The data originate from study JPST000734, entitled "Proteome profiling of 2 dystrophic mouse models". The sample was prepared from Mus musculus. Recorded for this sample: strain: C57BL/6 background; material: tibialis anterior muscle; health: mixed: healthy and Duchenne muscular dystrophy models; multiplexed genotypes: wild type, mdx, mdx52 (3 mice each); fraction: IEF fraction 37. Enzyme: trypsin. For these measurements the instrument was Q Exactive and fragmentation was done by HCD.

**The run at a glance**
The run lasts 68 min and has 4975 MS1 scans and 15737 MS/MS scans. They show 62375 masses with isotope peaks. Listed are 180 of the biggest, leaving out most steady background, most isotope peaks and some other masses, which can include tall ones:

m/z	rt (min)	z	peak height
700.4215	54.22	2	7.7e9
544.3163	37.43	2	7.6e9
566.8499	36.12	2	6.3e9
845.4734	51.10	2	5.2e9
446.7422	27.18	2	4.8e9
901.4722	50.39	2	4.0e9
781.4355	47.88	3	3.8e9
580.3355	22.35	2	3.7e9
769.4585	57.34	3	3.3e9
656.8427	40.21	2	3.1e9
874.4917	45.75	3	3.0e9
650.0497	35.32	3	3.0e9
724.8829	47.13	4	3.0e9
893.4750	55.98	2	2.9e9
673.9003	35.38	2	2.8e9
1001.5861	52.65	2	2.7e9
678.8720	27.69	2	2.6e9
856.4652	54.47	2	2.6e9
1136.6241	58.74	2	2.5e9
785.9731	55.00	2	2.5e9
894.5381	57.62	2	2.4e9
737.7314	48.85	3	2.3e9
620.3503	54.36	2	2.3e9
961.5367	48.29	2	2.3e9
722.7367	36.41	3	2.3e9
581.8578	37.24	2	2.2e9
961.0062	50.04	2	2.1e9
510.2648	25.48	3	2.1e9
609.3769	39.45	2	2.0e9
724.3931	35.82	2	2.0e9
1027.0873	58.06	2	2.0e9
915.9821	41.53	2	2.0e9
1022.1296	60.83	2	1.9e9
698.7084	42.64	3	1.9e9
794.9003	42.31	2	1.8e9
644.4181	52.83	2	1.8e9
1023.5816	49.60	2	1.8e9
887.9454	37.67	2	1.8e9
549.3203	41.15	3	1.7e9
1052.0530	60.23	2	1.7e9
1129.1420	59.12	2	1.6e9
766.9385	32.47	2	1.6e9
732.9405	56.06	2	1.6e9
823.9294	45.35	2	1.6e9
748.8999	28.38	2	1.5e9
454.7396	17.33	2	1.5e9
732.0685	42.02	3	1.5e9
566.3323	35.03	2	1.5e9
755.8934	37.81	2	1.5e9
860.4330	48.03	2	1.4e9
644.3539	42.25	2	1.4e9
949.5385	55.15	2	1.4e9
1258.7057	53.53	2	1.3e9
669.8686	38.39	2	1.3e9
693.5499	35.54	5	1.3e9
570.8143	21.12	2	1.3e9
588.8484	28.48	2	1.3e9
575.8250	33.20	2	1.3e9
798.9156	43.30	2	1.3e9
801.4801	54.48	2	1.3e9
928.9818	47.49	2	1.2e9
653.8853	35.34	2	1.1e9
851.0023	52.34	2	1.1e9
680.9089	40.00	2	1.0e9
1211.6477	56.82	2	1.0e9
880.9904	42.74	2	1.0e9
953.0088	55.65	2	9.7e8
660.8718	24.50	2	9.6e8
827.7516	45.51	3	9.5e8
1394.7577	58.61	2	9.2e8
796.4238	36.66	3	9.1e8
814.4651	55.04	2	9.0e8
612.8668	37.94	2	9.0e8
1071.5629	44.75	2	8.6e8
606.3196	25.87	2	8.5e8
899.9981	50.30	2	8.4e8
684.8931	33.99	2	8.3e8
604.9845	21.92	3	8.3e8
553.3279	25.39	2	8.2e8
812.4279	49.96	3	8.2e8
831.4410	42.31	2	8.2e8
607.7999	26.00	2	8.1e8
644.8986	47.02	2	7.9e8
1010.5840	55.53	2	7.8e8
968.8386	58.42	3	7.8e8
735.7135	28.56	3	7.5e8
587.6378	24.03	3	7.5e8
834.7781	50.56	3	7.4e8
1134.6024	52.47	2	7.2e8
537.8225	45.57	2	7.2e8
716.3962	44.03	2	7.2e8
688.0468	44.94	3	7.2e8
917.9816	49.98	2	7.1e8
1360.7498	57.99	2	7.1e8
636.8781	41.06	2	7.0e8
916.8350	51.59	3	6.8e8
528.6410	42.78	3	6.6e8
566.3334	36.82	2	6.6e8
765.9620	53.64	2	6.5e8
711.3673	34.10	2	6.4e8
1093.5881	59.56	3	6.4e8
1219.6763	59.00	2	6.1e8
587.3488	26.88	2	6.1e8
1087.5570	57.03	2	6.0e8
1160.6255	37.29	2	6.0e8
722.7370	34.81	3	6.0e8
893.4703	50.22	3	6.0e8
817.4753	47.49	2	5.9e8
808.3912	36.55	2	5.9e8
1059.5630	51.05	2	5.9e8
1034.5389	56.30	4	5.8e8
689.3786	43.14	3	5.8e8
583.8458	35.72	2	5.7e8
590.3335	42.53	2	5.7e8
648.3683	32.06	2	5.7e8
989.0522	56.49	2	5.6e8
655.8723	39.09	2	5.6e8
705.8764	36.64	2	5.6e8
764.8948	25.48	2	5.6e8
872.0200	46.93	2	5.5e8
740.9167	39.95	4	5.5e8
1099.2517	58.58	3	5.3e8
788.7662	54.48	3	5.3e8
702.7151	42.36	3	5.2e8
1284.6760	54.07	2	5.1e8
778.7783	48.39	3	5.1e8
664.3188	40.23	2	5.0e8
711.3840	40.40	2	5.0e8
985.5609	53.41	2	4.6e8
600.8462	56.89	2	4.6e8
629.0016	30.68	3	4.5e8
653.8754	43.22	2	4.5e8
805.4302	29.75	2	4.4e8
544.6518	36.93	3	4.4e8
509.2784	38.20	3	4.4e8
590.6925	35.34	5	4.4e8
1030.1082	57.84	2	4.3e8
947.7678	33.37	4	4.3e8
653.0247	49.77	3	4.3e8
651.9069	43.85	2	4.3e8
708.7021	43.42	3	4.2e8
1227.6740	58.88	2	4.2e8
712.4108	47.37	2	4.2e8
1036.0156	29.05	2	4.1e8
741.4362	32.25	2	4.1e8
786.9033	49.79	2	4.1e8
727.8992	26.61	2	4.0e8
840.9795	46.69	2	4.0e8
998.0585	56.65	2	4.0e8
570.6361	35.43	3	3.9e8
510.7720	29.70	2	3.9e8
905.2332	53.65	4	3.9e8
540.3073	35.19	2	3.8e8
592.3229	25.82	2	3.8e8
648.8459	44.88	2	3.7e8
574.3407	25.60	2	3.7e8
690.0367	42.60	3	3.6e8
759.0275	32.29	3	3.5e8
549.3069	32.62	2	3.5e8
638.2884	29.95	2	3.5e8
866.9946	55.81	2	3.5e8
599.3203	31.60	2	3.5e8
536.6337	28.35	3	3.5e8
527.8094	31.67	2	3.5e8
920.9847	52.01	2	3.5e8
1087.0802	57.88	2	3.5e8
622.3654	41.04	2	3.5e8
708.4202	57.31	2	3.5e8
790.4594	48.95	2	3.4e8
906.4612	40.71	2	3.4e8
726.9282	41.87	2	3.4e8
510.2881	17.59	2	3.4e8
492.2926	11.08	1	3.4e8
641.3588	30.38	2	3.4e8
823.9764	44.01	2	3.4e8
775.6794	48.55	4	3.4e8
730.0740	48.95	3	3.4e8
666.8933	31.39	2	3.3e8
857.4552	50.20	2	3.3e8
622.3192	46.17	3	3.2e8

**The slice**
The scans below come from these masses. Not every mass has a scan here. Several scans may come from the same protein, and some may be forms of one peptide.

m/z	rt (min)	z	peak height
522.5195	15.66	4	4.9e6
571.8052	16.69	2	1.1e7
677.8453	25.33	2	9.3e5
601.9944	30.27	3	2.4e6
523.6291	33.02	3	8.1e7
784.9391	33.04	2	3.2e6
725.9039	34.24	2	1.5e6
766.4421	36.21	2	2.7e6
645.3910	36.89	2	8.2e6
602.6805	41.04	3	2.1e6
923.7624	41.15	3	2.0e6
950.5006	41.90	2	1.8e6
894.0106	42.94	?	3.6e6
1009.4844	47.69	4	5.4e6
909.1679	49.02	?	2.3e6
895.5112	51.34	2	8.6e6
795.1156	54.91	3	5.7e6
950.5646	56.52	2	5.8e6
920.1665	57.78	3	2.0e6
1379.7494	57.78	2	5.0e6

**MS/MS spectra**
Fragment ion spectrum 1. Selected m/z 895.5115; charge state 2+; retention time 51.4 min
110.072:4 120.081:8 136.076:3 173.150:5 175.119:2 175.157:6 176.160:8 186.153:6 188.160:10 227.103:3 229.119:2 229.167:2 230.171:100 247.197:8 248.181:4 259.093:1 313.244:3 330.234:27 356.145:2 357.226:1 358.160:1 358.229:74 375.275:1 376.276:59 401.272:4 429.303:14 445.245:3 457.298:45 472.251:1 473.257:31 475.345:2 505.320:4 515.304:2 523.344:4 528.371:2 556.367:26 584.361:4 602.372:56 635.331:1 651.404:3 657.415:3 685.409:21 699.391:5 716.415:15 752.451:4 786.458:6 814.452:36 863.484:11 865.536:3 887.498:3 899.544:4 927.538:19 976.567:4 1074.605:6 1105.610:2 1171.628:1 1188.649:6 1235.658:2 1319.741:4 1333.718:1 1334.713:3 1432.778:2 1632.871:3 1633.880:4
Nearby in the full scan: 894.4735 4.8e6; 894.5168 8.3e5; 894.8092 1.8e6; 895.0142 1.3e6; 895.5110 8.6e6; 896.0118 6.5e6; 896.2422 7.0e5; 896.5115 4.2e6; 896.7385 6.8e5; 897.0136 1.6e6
Call: [TMT6plex]-QVVEEIFNPEK[TMT6plex]
Probability correct: 99%
Next best: n/a
Peak assignments:
376.28	y1
505.32	y2
602.37	y3
716.42	y4
863.48	y5
976.57	y6
1105.61	y7
1333.72	y9
1432.78	y10
358.23	b1
457.30	b2
556.37	b3
685.41	b4
814.45	b5
927.54	b6
1074.61	b7
1188.65	b8
584.36	y3-H2O
699.39	y4-NH3
1171.63	b8-NH3
330.23	a1
429.30	a2
528.37	a3
657.42	a4
786.46	a5
899.54	a6
227.10	internal-PE
229.12	internal-VE
259.09	internal-EE
358.16	internal-VEE
120.08	immonium F
230.17	tag ion

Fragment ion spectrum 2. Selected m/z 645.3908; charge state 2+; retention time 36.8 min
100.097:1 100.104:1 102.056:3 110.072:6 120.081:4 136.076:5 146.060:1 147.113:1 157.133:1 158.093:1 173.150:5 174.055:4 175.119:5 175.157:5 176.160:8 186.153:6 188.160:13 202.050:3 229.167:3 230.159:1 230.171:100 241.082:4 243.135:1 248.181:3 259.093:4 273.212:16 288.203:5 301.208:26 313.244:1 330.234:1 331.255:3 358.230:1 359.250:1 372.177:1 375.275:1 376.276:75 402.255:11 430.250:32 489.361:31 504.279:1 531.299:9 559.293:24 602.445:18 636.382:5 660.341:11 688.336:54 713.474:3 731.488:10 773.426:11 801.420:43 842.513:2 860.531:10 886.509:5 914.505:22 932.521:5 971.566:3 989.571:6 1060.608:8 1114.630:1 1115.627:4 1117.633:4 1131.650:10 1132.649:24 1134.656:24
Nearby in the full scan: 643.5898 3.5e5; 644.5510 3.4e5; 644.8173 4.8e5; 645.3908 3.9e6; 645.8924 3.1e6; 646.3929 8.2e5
Call: [TMT6plex]-AEEELIK[TMT6plex]
Probability correct: 99%
Next best: n/a
Peak assignments:
376.28	y1
489.36	y2
602.45	y3
731.49	y4
860.53	y5
989.57	y6
301.21	b1
430.25	b2
559.29	b3
688.34	b4
801.42	b5
914.51	b6
359.25	y1-NH3
713.47	y4-H2O
842.51	y5-H2O
971.57	y6-H2O
273.21	a1
402.26	a2
531.30	a3
660.34	a4
773.43	a5
886.51	a6
636.38	parent-H2O²⁺
241.08	internal-EE-H2O
243.14	internal-EL
259.09	internal-EE
372.18	internal-EEL
102.06	immonium E
230.17	tag ion

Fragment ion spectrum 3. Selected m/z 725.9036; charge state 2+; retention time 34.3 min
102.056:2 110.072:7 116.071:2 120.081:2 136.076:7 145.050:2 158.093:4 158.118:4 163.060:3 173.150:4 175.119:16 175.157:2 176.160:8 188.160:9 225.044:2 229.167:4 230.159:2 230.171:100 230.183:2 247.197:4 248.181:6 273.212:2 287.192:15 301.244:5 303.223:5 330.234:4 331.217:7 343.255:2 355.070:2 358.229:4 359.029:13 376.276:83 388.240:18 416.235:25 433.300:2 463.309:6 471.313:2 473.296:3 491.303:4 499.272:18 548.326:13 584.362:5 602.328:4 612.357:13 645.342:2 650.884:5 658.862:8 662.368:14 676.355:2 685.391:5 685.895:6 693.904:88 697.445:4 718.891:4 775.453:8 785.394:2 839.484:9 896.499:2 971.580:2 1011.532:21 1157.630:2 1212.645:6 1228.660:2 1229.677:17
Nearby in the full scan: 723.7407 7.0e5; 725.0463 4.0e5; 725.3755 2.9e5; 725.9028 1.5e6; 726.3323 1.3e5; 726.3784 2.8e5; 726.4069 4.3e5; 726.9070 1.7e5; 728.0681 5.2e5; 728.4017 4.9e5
Call: [TMT6plex]-GEM[Oxidation]LLNGDK[TMT6plex]
Probability correct: 99%
Next best: n/a
Peak assignments:
376.28	y1
491.30	y2
548.33	y3
662.37	y4
775.45	y5
287.19	b1
416.24	b2
676.36	b4
473.30	y2-H2O
645.34	y4-NH3
971.58	y7-CH4SO
499.27	b3-CH4SO
612.36	b4-CH4SO
839.48	b6-CH4SO
896.50	b7-CH4SO
1011.53	b8-CH4SO
388.24	a2
693.90	parent-CH4SO²⁺
102.06	immonium E
230.17	tag ion

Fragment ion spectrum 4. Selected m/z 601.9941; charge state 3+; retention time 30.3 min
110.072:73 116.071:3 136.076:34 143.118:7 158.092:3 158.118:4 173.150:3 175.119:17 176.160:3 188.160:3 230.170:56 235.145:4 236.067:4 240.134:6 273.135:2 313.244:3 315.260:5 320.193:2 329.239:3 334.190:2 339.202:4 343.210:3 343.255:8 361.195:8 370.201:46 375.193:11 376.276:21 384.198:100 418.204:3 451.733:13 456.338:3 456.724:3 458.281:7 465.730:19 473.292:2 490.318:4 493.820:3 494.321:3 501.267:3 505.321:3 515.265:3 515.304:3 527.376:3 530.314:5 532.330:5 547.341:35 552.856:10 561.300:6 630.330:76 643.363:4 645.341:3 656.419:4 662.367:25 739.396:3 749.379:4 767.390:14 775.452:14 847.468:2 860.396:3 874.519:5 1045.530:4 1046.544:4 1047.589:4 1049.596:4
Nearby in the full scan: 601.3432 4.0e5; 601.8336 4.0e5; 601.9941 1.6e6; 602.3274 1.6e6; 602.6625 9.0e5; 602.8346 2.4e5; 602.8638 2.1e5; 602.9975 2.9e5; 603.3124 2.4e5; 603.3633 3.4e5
Call: [TMT6plex]-K[Succinyl]GDHYVLN[Deamidated]GNK[TMT6plex]
Probability correct: 90%
Next best: n/a
Peak assignments:
376.28	y1
490.32	y2
547.34	y3
662.37	y4
775.45	y5
874.52	y6
645.34	y9²⁺
458.28	b1
515.30	b2
630.33	b3
767.39	b4
384.20	b4²⁺
465.73	b5²⁺
515.27	b6²⁺
473.29	y2-NH3
530.31	y3-NH3
749.38	b4-H2O
375.19	b4-H2O²⁺
456.72	b5-H2O²⁺
739.40	a4
110.07	immonium H
136.08	immonium Y
230.17	tag ion

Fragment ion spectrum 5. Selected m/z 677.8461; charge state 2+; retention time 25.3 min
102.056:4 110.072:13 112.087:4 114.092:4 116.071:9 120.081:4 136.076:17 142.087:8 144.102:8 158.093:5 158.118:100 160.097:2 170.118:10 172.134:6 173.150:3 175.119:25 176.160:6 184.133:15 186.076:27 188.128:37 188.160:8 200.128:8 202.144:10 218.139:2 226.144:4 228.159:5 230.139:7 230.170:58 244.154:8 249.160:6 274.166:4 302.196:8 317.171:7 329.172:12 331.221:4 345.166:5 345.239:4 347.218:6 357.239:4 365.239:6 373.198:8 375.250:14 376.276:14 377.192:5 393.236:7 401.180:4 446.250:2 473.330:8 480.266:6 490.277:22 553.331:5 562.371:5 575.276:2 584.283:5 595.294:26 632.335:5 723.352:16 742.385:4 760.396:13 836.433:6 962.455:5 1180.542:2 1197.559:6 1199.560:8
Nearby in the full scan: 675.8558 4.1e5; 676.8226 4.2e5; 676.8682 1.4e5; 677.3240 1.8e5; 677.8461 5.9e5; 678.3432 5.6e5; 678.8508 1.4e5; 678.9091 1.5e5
Call: [TMT6plex]-YSN[Deamidated]QITNER
Probability correct: 99%
Next best: n/a
Peak assignments:
175.12	y1
632.34	y5
760.40	y6
962.46	y8
393.24	b1
480.27	b2
595.29	b3
723.35	b4
836.43	b5
158.09	y1-NH3
401.18	y3-NH3
742.39	y6-H2O
365.24	a1
102.06	immonium E
112.09	immonium R-NH3
136.08	immonium Y
230.17	tag ion

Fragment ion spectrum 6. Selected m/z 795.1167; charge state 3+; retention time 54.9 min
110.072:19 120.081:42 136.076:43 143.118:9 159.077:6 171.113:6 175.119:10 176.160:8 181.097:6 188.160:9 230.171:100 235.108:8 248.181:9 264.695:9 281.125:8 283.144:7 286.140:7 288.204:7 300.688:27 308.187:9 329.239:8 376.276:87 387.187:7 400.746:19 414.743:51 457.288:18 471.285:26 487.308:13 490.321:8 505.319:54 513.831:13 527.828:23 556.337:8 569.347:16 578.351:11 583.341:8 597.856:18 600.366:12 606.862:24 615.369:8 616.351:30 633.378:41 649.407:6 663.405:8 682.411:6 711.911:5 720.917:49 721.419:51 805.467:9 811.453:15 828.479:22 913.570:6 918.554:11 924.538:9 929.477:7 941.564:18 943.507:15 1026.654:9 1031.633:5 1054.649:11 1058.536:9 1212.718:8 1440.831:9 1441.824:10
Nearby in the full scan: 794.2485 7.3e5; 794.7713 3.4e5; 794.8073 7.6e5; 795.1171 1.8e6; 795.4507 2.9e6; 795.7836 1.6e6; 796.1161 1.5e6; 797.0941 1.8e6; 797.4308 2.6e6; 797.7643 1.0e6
Call: [TMT6plex]-VRDVELLTGLDFYQEK[TMT6plex]
Probability correct: 99%
Next best: n/a
Peak assignments:
376.28	y1
505.32	y2
633.38	y3
943.51	y5
1058.54	y6
329.24	b1
600.37	b3
300.69	b3²⁺
828.48	b5
414.74	b5²⁺
941.56	b6
471.29	b6²⁺
1054.65	b7
527.83	b7²⁺
578.35	b8²⁺
1212.72	b9
606.86	b9²⁺
663.41	b10²⁺
1440.83	b11
720.92	b11²⁺
487.31	y2-H2O
615.37	y3-H2O
616.35	y3-NH3
308.19	y3-H2O²⁺
583.34	b3-NH3
682.41	b4-NH3
811.45	b5-NH3
924.54	b6-NH3
569.35	b8-H2O²⁺
597.86	b9-H2O²⁺
711.91	b11-H2O²⁺
913.57	a6
1026.65	a7
143.12	internal-GL-CO
159.08	internal-TG
171.11	internal-GL
286.14	internal-GLD
387.19	internal-TGLD
120.08	immonium F
136.08	immonium Y
230.17	tag ion
721.42	b11²⁺ iso1
1441.82	b11 iso1

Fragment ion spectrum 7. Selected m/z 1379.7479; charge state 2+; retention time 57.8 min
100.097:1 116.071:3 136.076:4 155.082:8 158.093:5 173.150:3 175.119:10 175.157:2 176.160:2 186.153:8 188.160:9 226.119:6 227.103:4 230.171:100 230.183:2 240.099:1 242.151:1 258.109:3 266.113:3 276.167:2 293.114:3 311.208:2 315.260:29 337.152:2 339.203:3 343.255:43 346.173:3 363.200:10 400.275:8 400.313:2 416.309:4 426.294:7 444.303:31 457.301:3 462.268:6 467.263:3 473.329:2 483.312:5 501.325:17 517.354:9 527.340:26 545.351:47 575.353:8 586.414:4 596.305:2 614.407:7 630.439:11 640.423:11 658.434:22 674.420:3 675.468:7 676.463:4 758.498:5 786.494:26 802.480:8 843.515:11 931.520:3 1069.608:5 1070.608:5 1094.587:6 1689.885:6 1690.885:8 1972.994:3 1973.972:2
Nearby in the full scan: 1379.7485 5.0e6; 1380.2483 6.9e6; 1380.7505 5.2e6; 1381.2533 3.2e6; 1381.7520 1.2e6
Call: [TMT6plex]-ITTIQGPEPGALQEYEQVLVSTR
Probability correct: 99%
Next best: n/a
Peak assignments:
175.12	y1
276.17	y2
363.20	y3
462.27	y4
575.35	y5
674.42	y6
802.48	y7
931.52	y8
1094.59	y9
1689.89	y15
1972.99	y18
343.26	b1
444.30	b2
545.35	b3
658.43	b4
786.49	b5
843.52	b6
1069.61	b8
158.09	y1-NH3
346.17	y3-NH3
426.29	b2-H2O
527.34	b3-H2O
640.42	b4-H2O
315.26	a1
416.31	a2
517.35	a3
630.44	a4
758.50	a5
155.08	internal-GP
226.12	internal-PGA
227.10	internal-PE
240.10	internal-QE-H2O
242.15	internal-IQ
258.11	internal-QE
293.11	internal-EY
339.20	internal-PGAL
467.26	internal-PGALQ
596.31	internal-PGALQE
136.08	immonium Y
230.17	tag ion
1070.61	b8 iso1
1690.89	y15 iso1

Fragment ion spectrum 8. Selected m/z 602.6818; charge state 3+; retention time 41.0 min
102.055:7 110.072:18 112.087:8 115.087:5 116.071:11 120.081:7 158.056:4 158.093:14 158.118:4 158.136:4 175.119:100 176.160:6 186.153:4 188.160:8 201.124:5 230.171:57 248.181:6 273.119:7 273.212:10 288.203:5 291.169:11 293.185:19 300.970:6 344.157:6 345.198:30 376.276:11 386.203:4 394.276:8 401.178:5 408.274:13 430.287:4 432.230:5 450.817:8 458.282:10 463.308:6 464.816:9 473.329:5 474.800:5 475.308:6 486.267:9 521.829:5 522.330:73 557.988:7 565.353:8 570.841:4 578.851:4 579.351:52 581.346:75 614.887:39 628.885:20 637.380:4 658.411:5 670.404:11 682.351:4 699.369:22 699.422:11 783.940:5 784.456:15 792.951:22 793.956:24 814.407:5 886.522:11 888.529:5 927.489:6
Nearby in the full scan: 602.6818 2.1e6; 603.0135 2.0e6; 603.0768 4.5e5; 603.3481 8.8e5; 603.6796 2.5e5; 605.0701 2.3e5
Call: [TMT6plex]-DLK[TMT6plex]LDNVM[Oxidation]LDR
Probability correct: 98%
Next best: n/a
Peak assignments:
175.12	y1
345.20	b1
458.28	b2
408.27	b3²⁺
464.82	b4²⁺
522.33	b5²⁺
579.35	b6²⁺
628.89	b7²⁺
158.09	y1-NH3
273.12	y2-NH3
386.20	y3-NH3
486.27	y4-CH4SO
814.41	y7-CH4SO
927.49	y8-CH4SO
570.84	b6-NH3²⁺
430.29	a2
581.35	parent-CH4SO³⁺
112.09	immonium R-NH3
230.17	tag ion

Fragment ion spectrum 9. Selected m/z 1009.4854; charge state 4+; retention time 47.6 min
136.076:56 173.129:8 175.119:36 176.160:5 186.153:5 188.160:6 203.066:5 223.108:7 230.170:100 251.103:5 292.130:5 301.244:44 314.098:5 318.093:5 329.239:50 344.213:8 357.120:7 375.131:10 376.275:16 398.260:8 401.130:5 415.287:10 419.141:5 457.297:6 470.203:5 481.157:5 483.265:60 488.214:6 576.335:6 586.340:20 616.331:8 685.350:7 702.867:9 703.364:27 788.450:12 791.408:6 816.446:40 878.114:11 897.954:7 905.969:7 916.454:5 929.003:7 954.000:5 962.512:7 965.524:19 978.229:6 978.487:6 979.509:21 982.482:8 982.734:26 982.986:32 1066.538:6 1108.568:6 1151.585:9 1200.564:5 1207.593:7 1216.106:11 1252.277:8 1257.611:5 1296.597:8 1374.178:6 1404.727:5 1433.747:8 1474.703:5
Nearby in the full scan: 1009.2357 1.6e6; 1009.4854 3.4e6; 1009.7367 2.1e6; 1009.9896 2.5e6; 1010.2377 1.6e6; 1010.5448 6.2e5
Call: unassigned

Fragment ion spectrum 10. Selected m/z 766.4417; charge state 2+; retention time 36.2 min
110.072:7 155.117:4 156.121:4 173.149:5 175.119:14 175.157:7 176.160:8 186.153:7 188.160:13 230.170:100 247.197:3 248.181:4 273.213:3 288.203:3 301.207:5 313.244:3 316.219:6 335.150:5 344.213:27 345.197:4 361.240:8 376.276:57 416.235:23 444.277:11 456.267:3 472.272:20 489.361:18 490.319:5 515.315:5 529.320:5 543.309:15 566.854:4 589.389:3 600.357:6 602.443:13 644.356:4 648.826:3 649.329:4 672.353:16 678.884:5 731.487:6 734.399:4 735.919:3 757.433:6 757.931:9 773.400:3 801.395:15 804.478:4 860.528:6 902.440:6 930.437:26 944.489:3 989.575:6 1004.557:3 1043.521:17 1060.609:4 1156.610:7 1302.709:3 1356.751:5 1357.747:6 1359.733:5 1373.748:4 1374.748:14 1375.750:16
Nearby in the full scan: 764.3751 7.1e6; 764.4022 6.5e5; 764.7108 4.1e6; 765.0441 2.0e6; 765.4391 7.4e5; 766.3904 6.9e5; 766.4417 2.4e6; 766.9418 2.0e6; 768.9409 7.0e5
Against scan 2, this peptide measures about 242.10 Da heavier. Recurring here: scan 2's y1, y2, y3, y4, y5 and y6. Moved by the same mass: scan 2's b1 to 543.31 (b3 here), b2 to 672.35 (b4 here), b3 to 801.40 (b5 here), b4 to 930.44 (b6 here), b5 to 1043.52 (b7 here).
Call: [TMT6plex]-NQAEEELIK[TMT6plex]
Probability correct: 99%
Next best: n/a
Peak assignments:
376.28	y1
489.36	y2
602.44	y3
731.49	y4
860.53	y5
989.58	y6
1060.61	y7
344.21	b1
472.27	b2
543.31	b3
672.35	b4
801.40	b5
930.44	b6
1043.52	b7
1156.61	b8
316.22	a1
444.28	a2
515.32	a3
644.36	a4
773.40	a5
902.44	a6
757.43	parent-H2O²⁺
757.93	parent-NH3²⁺
230.17	tag ion

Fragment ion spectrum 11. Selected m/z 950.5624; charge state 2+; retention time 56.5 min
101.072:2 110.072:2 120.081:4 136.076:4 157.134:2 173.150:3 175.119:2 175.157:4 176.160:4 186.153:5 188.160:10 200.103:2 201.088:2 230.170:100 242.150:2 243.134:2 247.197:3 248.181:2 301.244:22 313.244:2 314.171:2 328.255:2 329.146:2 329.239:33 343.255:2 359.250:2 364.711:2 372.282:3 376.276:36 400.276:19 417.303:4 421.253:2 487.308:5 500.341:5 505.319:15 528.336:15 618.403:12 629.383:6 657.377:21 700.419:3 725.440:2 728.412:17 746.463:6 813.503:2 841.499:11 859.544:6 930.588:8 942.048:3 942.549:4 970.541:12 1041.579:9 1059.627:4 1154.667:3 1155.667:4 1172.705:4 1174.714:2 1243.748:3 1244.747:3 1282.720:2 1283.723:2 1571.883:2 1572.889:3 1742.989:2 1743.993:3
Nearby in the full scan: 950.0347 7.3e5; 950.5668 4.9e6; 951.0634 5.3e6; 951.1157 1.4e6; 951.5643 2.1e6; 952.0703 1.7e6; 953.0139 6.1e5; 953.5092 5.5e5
Call: [TMT6plex]-VAQEALEALQLEK[TMT6plex]
Probability correct: 99%
Next best: n/a
Peak assignments:
376.28	y1
505.32	y2
618.40	y3
746.46	y4
859.54	y5
930.59	y6
1059.63	y7
1172.71	y8
1243.75	y9
1571.88	y12
329.24	b1
400.28	b2
528.34	b3
657.38	b4
728.41	b5
841.50	b6
970.54	b7
1041.58	b8
1154.67	b9
1282.72	b10
359.25	y1-NH3
487.31	y2-H2O
301.24	a1
372.28	a2
500.34	a3
629.38	a4
700.42	a5
813.50	a6
942.55	a7
942.05	parent-NH3²⁺
200.10	internal-AQ
201.09	internal-EA
242.15	internal-LQ
243.13	internal-LE
314.17	internal-EAL
329.15	internal-AQE
101.07	immonium Q
230.17	tag ion
1155.67	b9 iso1
1244.75	y9 iso1
1283.72	b10 iso1
1572.89	y12 iso1

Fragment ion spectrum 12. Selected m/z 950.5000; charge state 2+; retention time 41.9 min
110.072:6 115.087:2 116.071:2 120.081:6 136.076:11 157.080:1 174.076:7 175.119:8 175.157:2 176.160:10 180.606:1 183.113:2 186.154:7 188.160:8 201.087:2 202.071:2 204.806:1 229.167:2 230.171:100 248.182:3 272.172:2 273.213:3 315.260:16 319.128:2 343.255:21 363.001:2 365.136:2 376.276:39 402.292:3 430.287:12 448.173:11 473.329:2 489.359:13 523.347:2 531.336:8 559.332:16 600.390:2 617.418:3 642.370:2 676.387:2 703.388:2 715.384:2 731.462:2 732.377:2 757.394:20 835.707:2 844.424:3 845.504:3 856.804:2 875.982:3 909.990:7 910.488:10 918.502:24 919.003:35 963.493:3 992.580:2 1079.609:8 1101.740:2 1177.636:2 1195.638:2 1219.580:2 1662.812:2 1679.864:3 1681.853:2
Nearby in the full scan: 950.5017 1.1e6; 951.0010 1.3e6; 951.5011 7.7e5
Call: [TMT6plex]-LSEM[Oxidation]DSFNNQLK[TMT6plex]
Probability correct: 99%
Next best: n/a
Peak assignments:
376.28	y1
489.36	y2
617.42	y3
731.46	y4
845.50	y5
992.58	y6
1079.61	y7
343.26	b1
430.29	b2
559.33	b3
600.39	y3-NH3
642.37	b4-CH4SO
757.39	b5-CH4SO
844.42	b6-CH4SO
1219.58	b9-CH4SO
315.26	a1
402.29	a2
531.34	a3
918.50	parent-CH4SO²⁺
120.08	immonium F
230.17	tag ion
919.00	parent-CH4SO²⁺ iso1

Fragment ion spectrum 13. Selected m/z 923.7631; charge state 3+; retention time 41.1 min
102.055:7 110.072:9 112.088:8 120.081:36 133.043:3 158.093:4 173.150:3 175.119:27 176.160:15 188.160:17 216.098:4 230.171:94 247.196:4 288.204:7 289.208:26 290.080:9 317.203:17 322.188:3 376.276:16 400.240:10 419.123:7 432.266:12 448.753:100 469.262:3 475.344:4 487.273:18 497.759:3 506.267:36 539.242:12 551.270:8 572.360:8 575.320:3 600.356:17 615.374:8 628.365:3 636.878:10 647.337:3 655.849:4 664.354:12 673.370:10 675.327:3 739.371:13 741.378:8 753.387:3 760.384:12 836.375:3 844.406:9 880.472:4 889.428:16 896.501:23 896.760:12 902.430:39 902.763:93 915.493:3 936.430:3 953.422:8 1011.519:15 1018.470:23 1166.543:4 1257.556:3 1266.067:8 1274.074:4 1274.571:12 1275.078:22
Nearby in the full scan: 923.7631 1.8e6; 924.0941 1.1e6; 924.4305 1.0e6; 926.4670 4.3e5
Call: [TMT6plex]-SM[Oxidation]SIC[Carbamidomethyl]EEFSQQADDK[TMT6plex]GC[Carbamidomethyl]FR
Probability correct: 99%
Next best: n/a
Peak assignments:
175.12	y1
322.19	y2
539.24	y4
896.50	y5
448.75	y5²⁺
1011.52	y6
506.27	y6²⁺
844.41	y12²⁺
317.20	b1
551.27	b3
664.35	b4
953.42	b6
158.09	y1-NH3
400.24	b2-CH4SO
487.27	b3-CH4SO
600.36	b4-CH4SO
760.38	b5-CH4SO
889.43	b6-CH4SO
1018.47	b7-CH4SO
289.21	a1
902.43	parent-CH4SO³⁺
419.12	internal-C[Carbamidomethyl]EE
575.32	internal-K[TMT6plex]GC[Carbamidomethyl]
102.06	immonium E
112.09	immonium R-NH3
120.08	immonium F
133.04	immonium C(cam)
230.17	tag ion
902.76	parent-CH4SO³⁺ iso1

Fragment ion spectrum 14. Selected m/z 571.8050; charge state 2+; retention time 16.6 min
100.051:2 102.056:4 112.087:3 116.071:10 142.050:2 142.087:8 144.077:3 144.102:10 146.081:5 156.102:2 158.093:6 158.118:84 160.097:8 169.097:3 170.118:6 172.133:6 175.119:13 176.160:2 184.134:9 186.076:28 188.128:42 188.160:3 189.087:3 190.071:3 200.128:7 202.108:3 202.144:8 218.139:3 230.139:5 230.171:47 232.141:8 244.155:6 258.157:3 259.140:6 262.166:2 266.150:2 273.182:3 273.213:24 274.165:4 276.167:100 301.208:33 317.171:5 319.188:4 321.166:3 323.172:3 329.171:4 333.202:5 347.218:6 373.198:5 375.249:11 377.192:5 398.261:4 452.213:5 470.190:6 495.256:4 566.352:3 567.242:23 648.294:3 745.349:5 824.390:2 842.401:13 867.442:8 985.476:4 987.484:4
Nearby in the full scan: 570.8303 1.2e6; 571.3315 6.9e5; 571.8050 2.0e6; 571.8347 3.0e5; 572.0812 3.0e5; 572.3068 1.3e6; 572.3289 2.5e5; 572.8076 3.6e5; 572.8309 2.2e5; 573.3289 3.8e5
Call: [TMT6plex]-APPAGEDTR
Probability correct: 99%
Next best: n/a
Peak assignments:
175.12	y1
276.17	y2
648.29	y6
745.35	y7
842.40	y8
301.21	b1
398.26	b2
566.35	b4
867.44	b7
158.09	y1-NH3
258.16	y2-H2O
259.14	y2-NH3
824.39	y8-H2O
273.21	a1
266.15	internal-PPA
323.17	internal-PPAG
452.21	internal-PPAGE
470.19	internal-PAGED
567.24	internal-PPAGED
102.06	immonium E
112.09	immonium R-NH3
230.17	tag ion

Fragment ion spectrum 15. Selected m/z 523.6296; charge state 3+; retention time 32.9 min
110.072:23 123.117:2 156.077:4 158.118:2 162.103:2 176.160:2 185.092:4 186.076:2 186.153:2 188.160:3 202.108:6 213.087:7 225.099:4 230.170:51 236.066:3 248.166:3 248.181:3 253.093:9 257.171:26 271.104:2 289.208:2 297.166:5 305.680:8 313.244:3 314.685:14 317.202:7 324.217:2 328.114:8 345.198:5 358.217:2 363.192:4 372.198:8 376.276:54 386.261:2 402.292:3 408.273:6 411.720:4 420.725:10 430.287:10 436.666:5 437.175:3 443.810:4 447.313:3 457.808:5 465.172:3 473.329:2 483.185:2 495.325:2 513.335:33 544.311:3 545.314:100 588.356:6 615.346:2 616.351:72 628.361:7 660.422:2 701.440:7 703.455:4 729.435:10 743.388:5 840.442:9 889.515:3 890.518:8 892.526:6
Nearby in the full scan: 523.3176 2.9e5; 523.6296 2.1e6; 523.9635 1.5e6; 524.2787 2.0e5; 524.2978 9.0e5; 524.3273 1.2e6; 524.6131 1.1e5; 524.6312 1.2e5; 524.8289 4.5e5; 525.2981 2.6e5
Call: [TMT6plex]-SLDAIPDN[Deamidated]HK[TMT6plex]
Probability correct: 99%
Next best: n/a
Peak assignments:
376.28	y1
513.34	y2
257.17	y2²⁺
628.36	y3
314.69	y3²⁺
743.39	y4
372.20	y4²⁺
840.44	y5
420.73	y5²⁺
317.20	b1
430.29	b2
545.31	b3
616.35	b4
729.44	b5
495.33	y2-H2O
363.19	y4-H2O²⁺
411.72	y5-H2O²⁺
289.21	a1
402.29	a2
588.36	a4
701.44	a5
185.09	internal-PD-CO
213.09	internal-PD
225.10	internal-N[Deamidated]H-CO
253.09	internal-N[Deamidated]H
328.11	internal-PDN[Deamidated]
465.17	internal-PDN[Deamidated]H
110.07	immonium H
230.17	tag ion

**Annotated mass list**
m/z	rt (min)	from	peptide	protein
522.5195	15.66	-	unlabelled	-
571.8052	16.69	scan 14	[TMT6plex]-APPAGEDTR	Trim72
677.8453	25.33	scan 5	[TMT6plex]-YSN[Deamidated]QITNER	Nrap
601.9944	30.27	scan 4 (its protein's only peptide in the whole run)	[TMT6plex]-K[Succinyl]GDHYVLN[Deamidated]GNK[TMT6plex]	Ivd (rests on one peptide)
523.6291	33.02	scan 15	[TMT6plex]-SLDAIPDN[Deamidated]HK[TMT6plex]	Capzb
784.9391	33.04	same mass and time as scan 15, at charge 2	[TMT6plex]-SLDAIPDN[Deamidated]HK[TMT6plex]	Capzb
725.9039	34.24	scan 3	[TMT6plex]-GEM[Oxidation]LLNGDK[TMT6plex]	QNG1
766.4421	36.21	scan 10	[TMT6plex]-NQAEEELIK[TMT6plex]	Bin1
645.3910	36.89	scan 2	[TMT6plex]-AEEELIK[TMT6plex]	Bin1 (or a close relative)
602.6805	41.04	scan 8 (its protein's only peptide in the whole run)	[TMT6plex]-DLK[TMT6plex]LDNVM[Oxidation]LDR	Prkcd (rests on one peptide)
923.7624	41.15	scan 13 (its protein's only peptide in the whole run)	[TMT6plex]-SM[Oxidation]SIC[Carbamidomethyl]EEFSQQADDK[TMT6plex]GC[Carbamidomethyl]FR	Pzp (rests on one peptide)
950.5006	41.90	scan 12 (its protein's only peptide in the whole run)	[TMT6plex]-LSEM[Oxidation]DSFNNQLK[TMT6plex]	Itsn2 (rests on one peptide)
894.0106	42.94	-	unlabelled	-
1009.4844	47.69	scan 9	unlabelled	-
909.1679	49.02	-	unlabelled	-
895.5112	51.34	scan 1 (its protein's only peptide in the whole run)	[TMT6plex]-QVVEEIFNPEK[TMT6plex]	Scfd2 (rests on one peptide)
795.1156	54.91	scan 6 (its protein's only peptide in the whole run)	[TMT6plex]-VRDVELLTGLDFYQEK[TMT6plex]	Enpp3 (rests on one peptide)
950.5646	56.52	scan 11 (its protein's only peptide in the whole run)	[TMT6plex]-VAQEALEALQLEK[TMT6plex]	Dok7 (rests on one peptide)
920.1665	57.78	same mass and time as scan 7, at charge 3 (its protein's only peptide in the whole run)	[TMT6plex]-ITTIQGPEPGALQEYEQVLVSTR	Ank1 (rests on one peptide)
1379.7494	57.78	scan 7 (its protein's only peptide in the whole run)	[TMT6plex]-ITTIQGPEPGALQEYEQVLVSTR	Ank1 (rests on one peptide)

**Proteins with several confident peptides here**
- Scans 2 and 10: 2 peptides of Myc box-dependent-interacting protein 1 (Bin1, O08539). These scans cover residues 203-211 of its 588 residues. 1 of the peptides could also come from a close relative.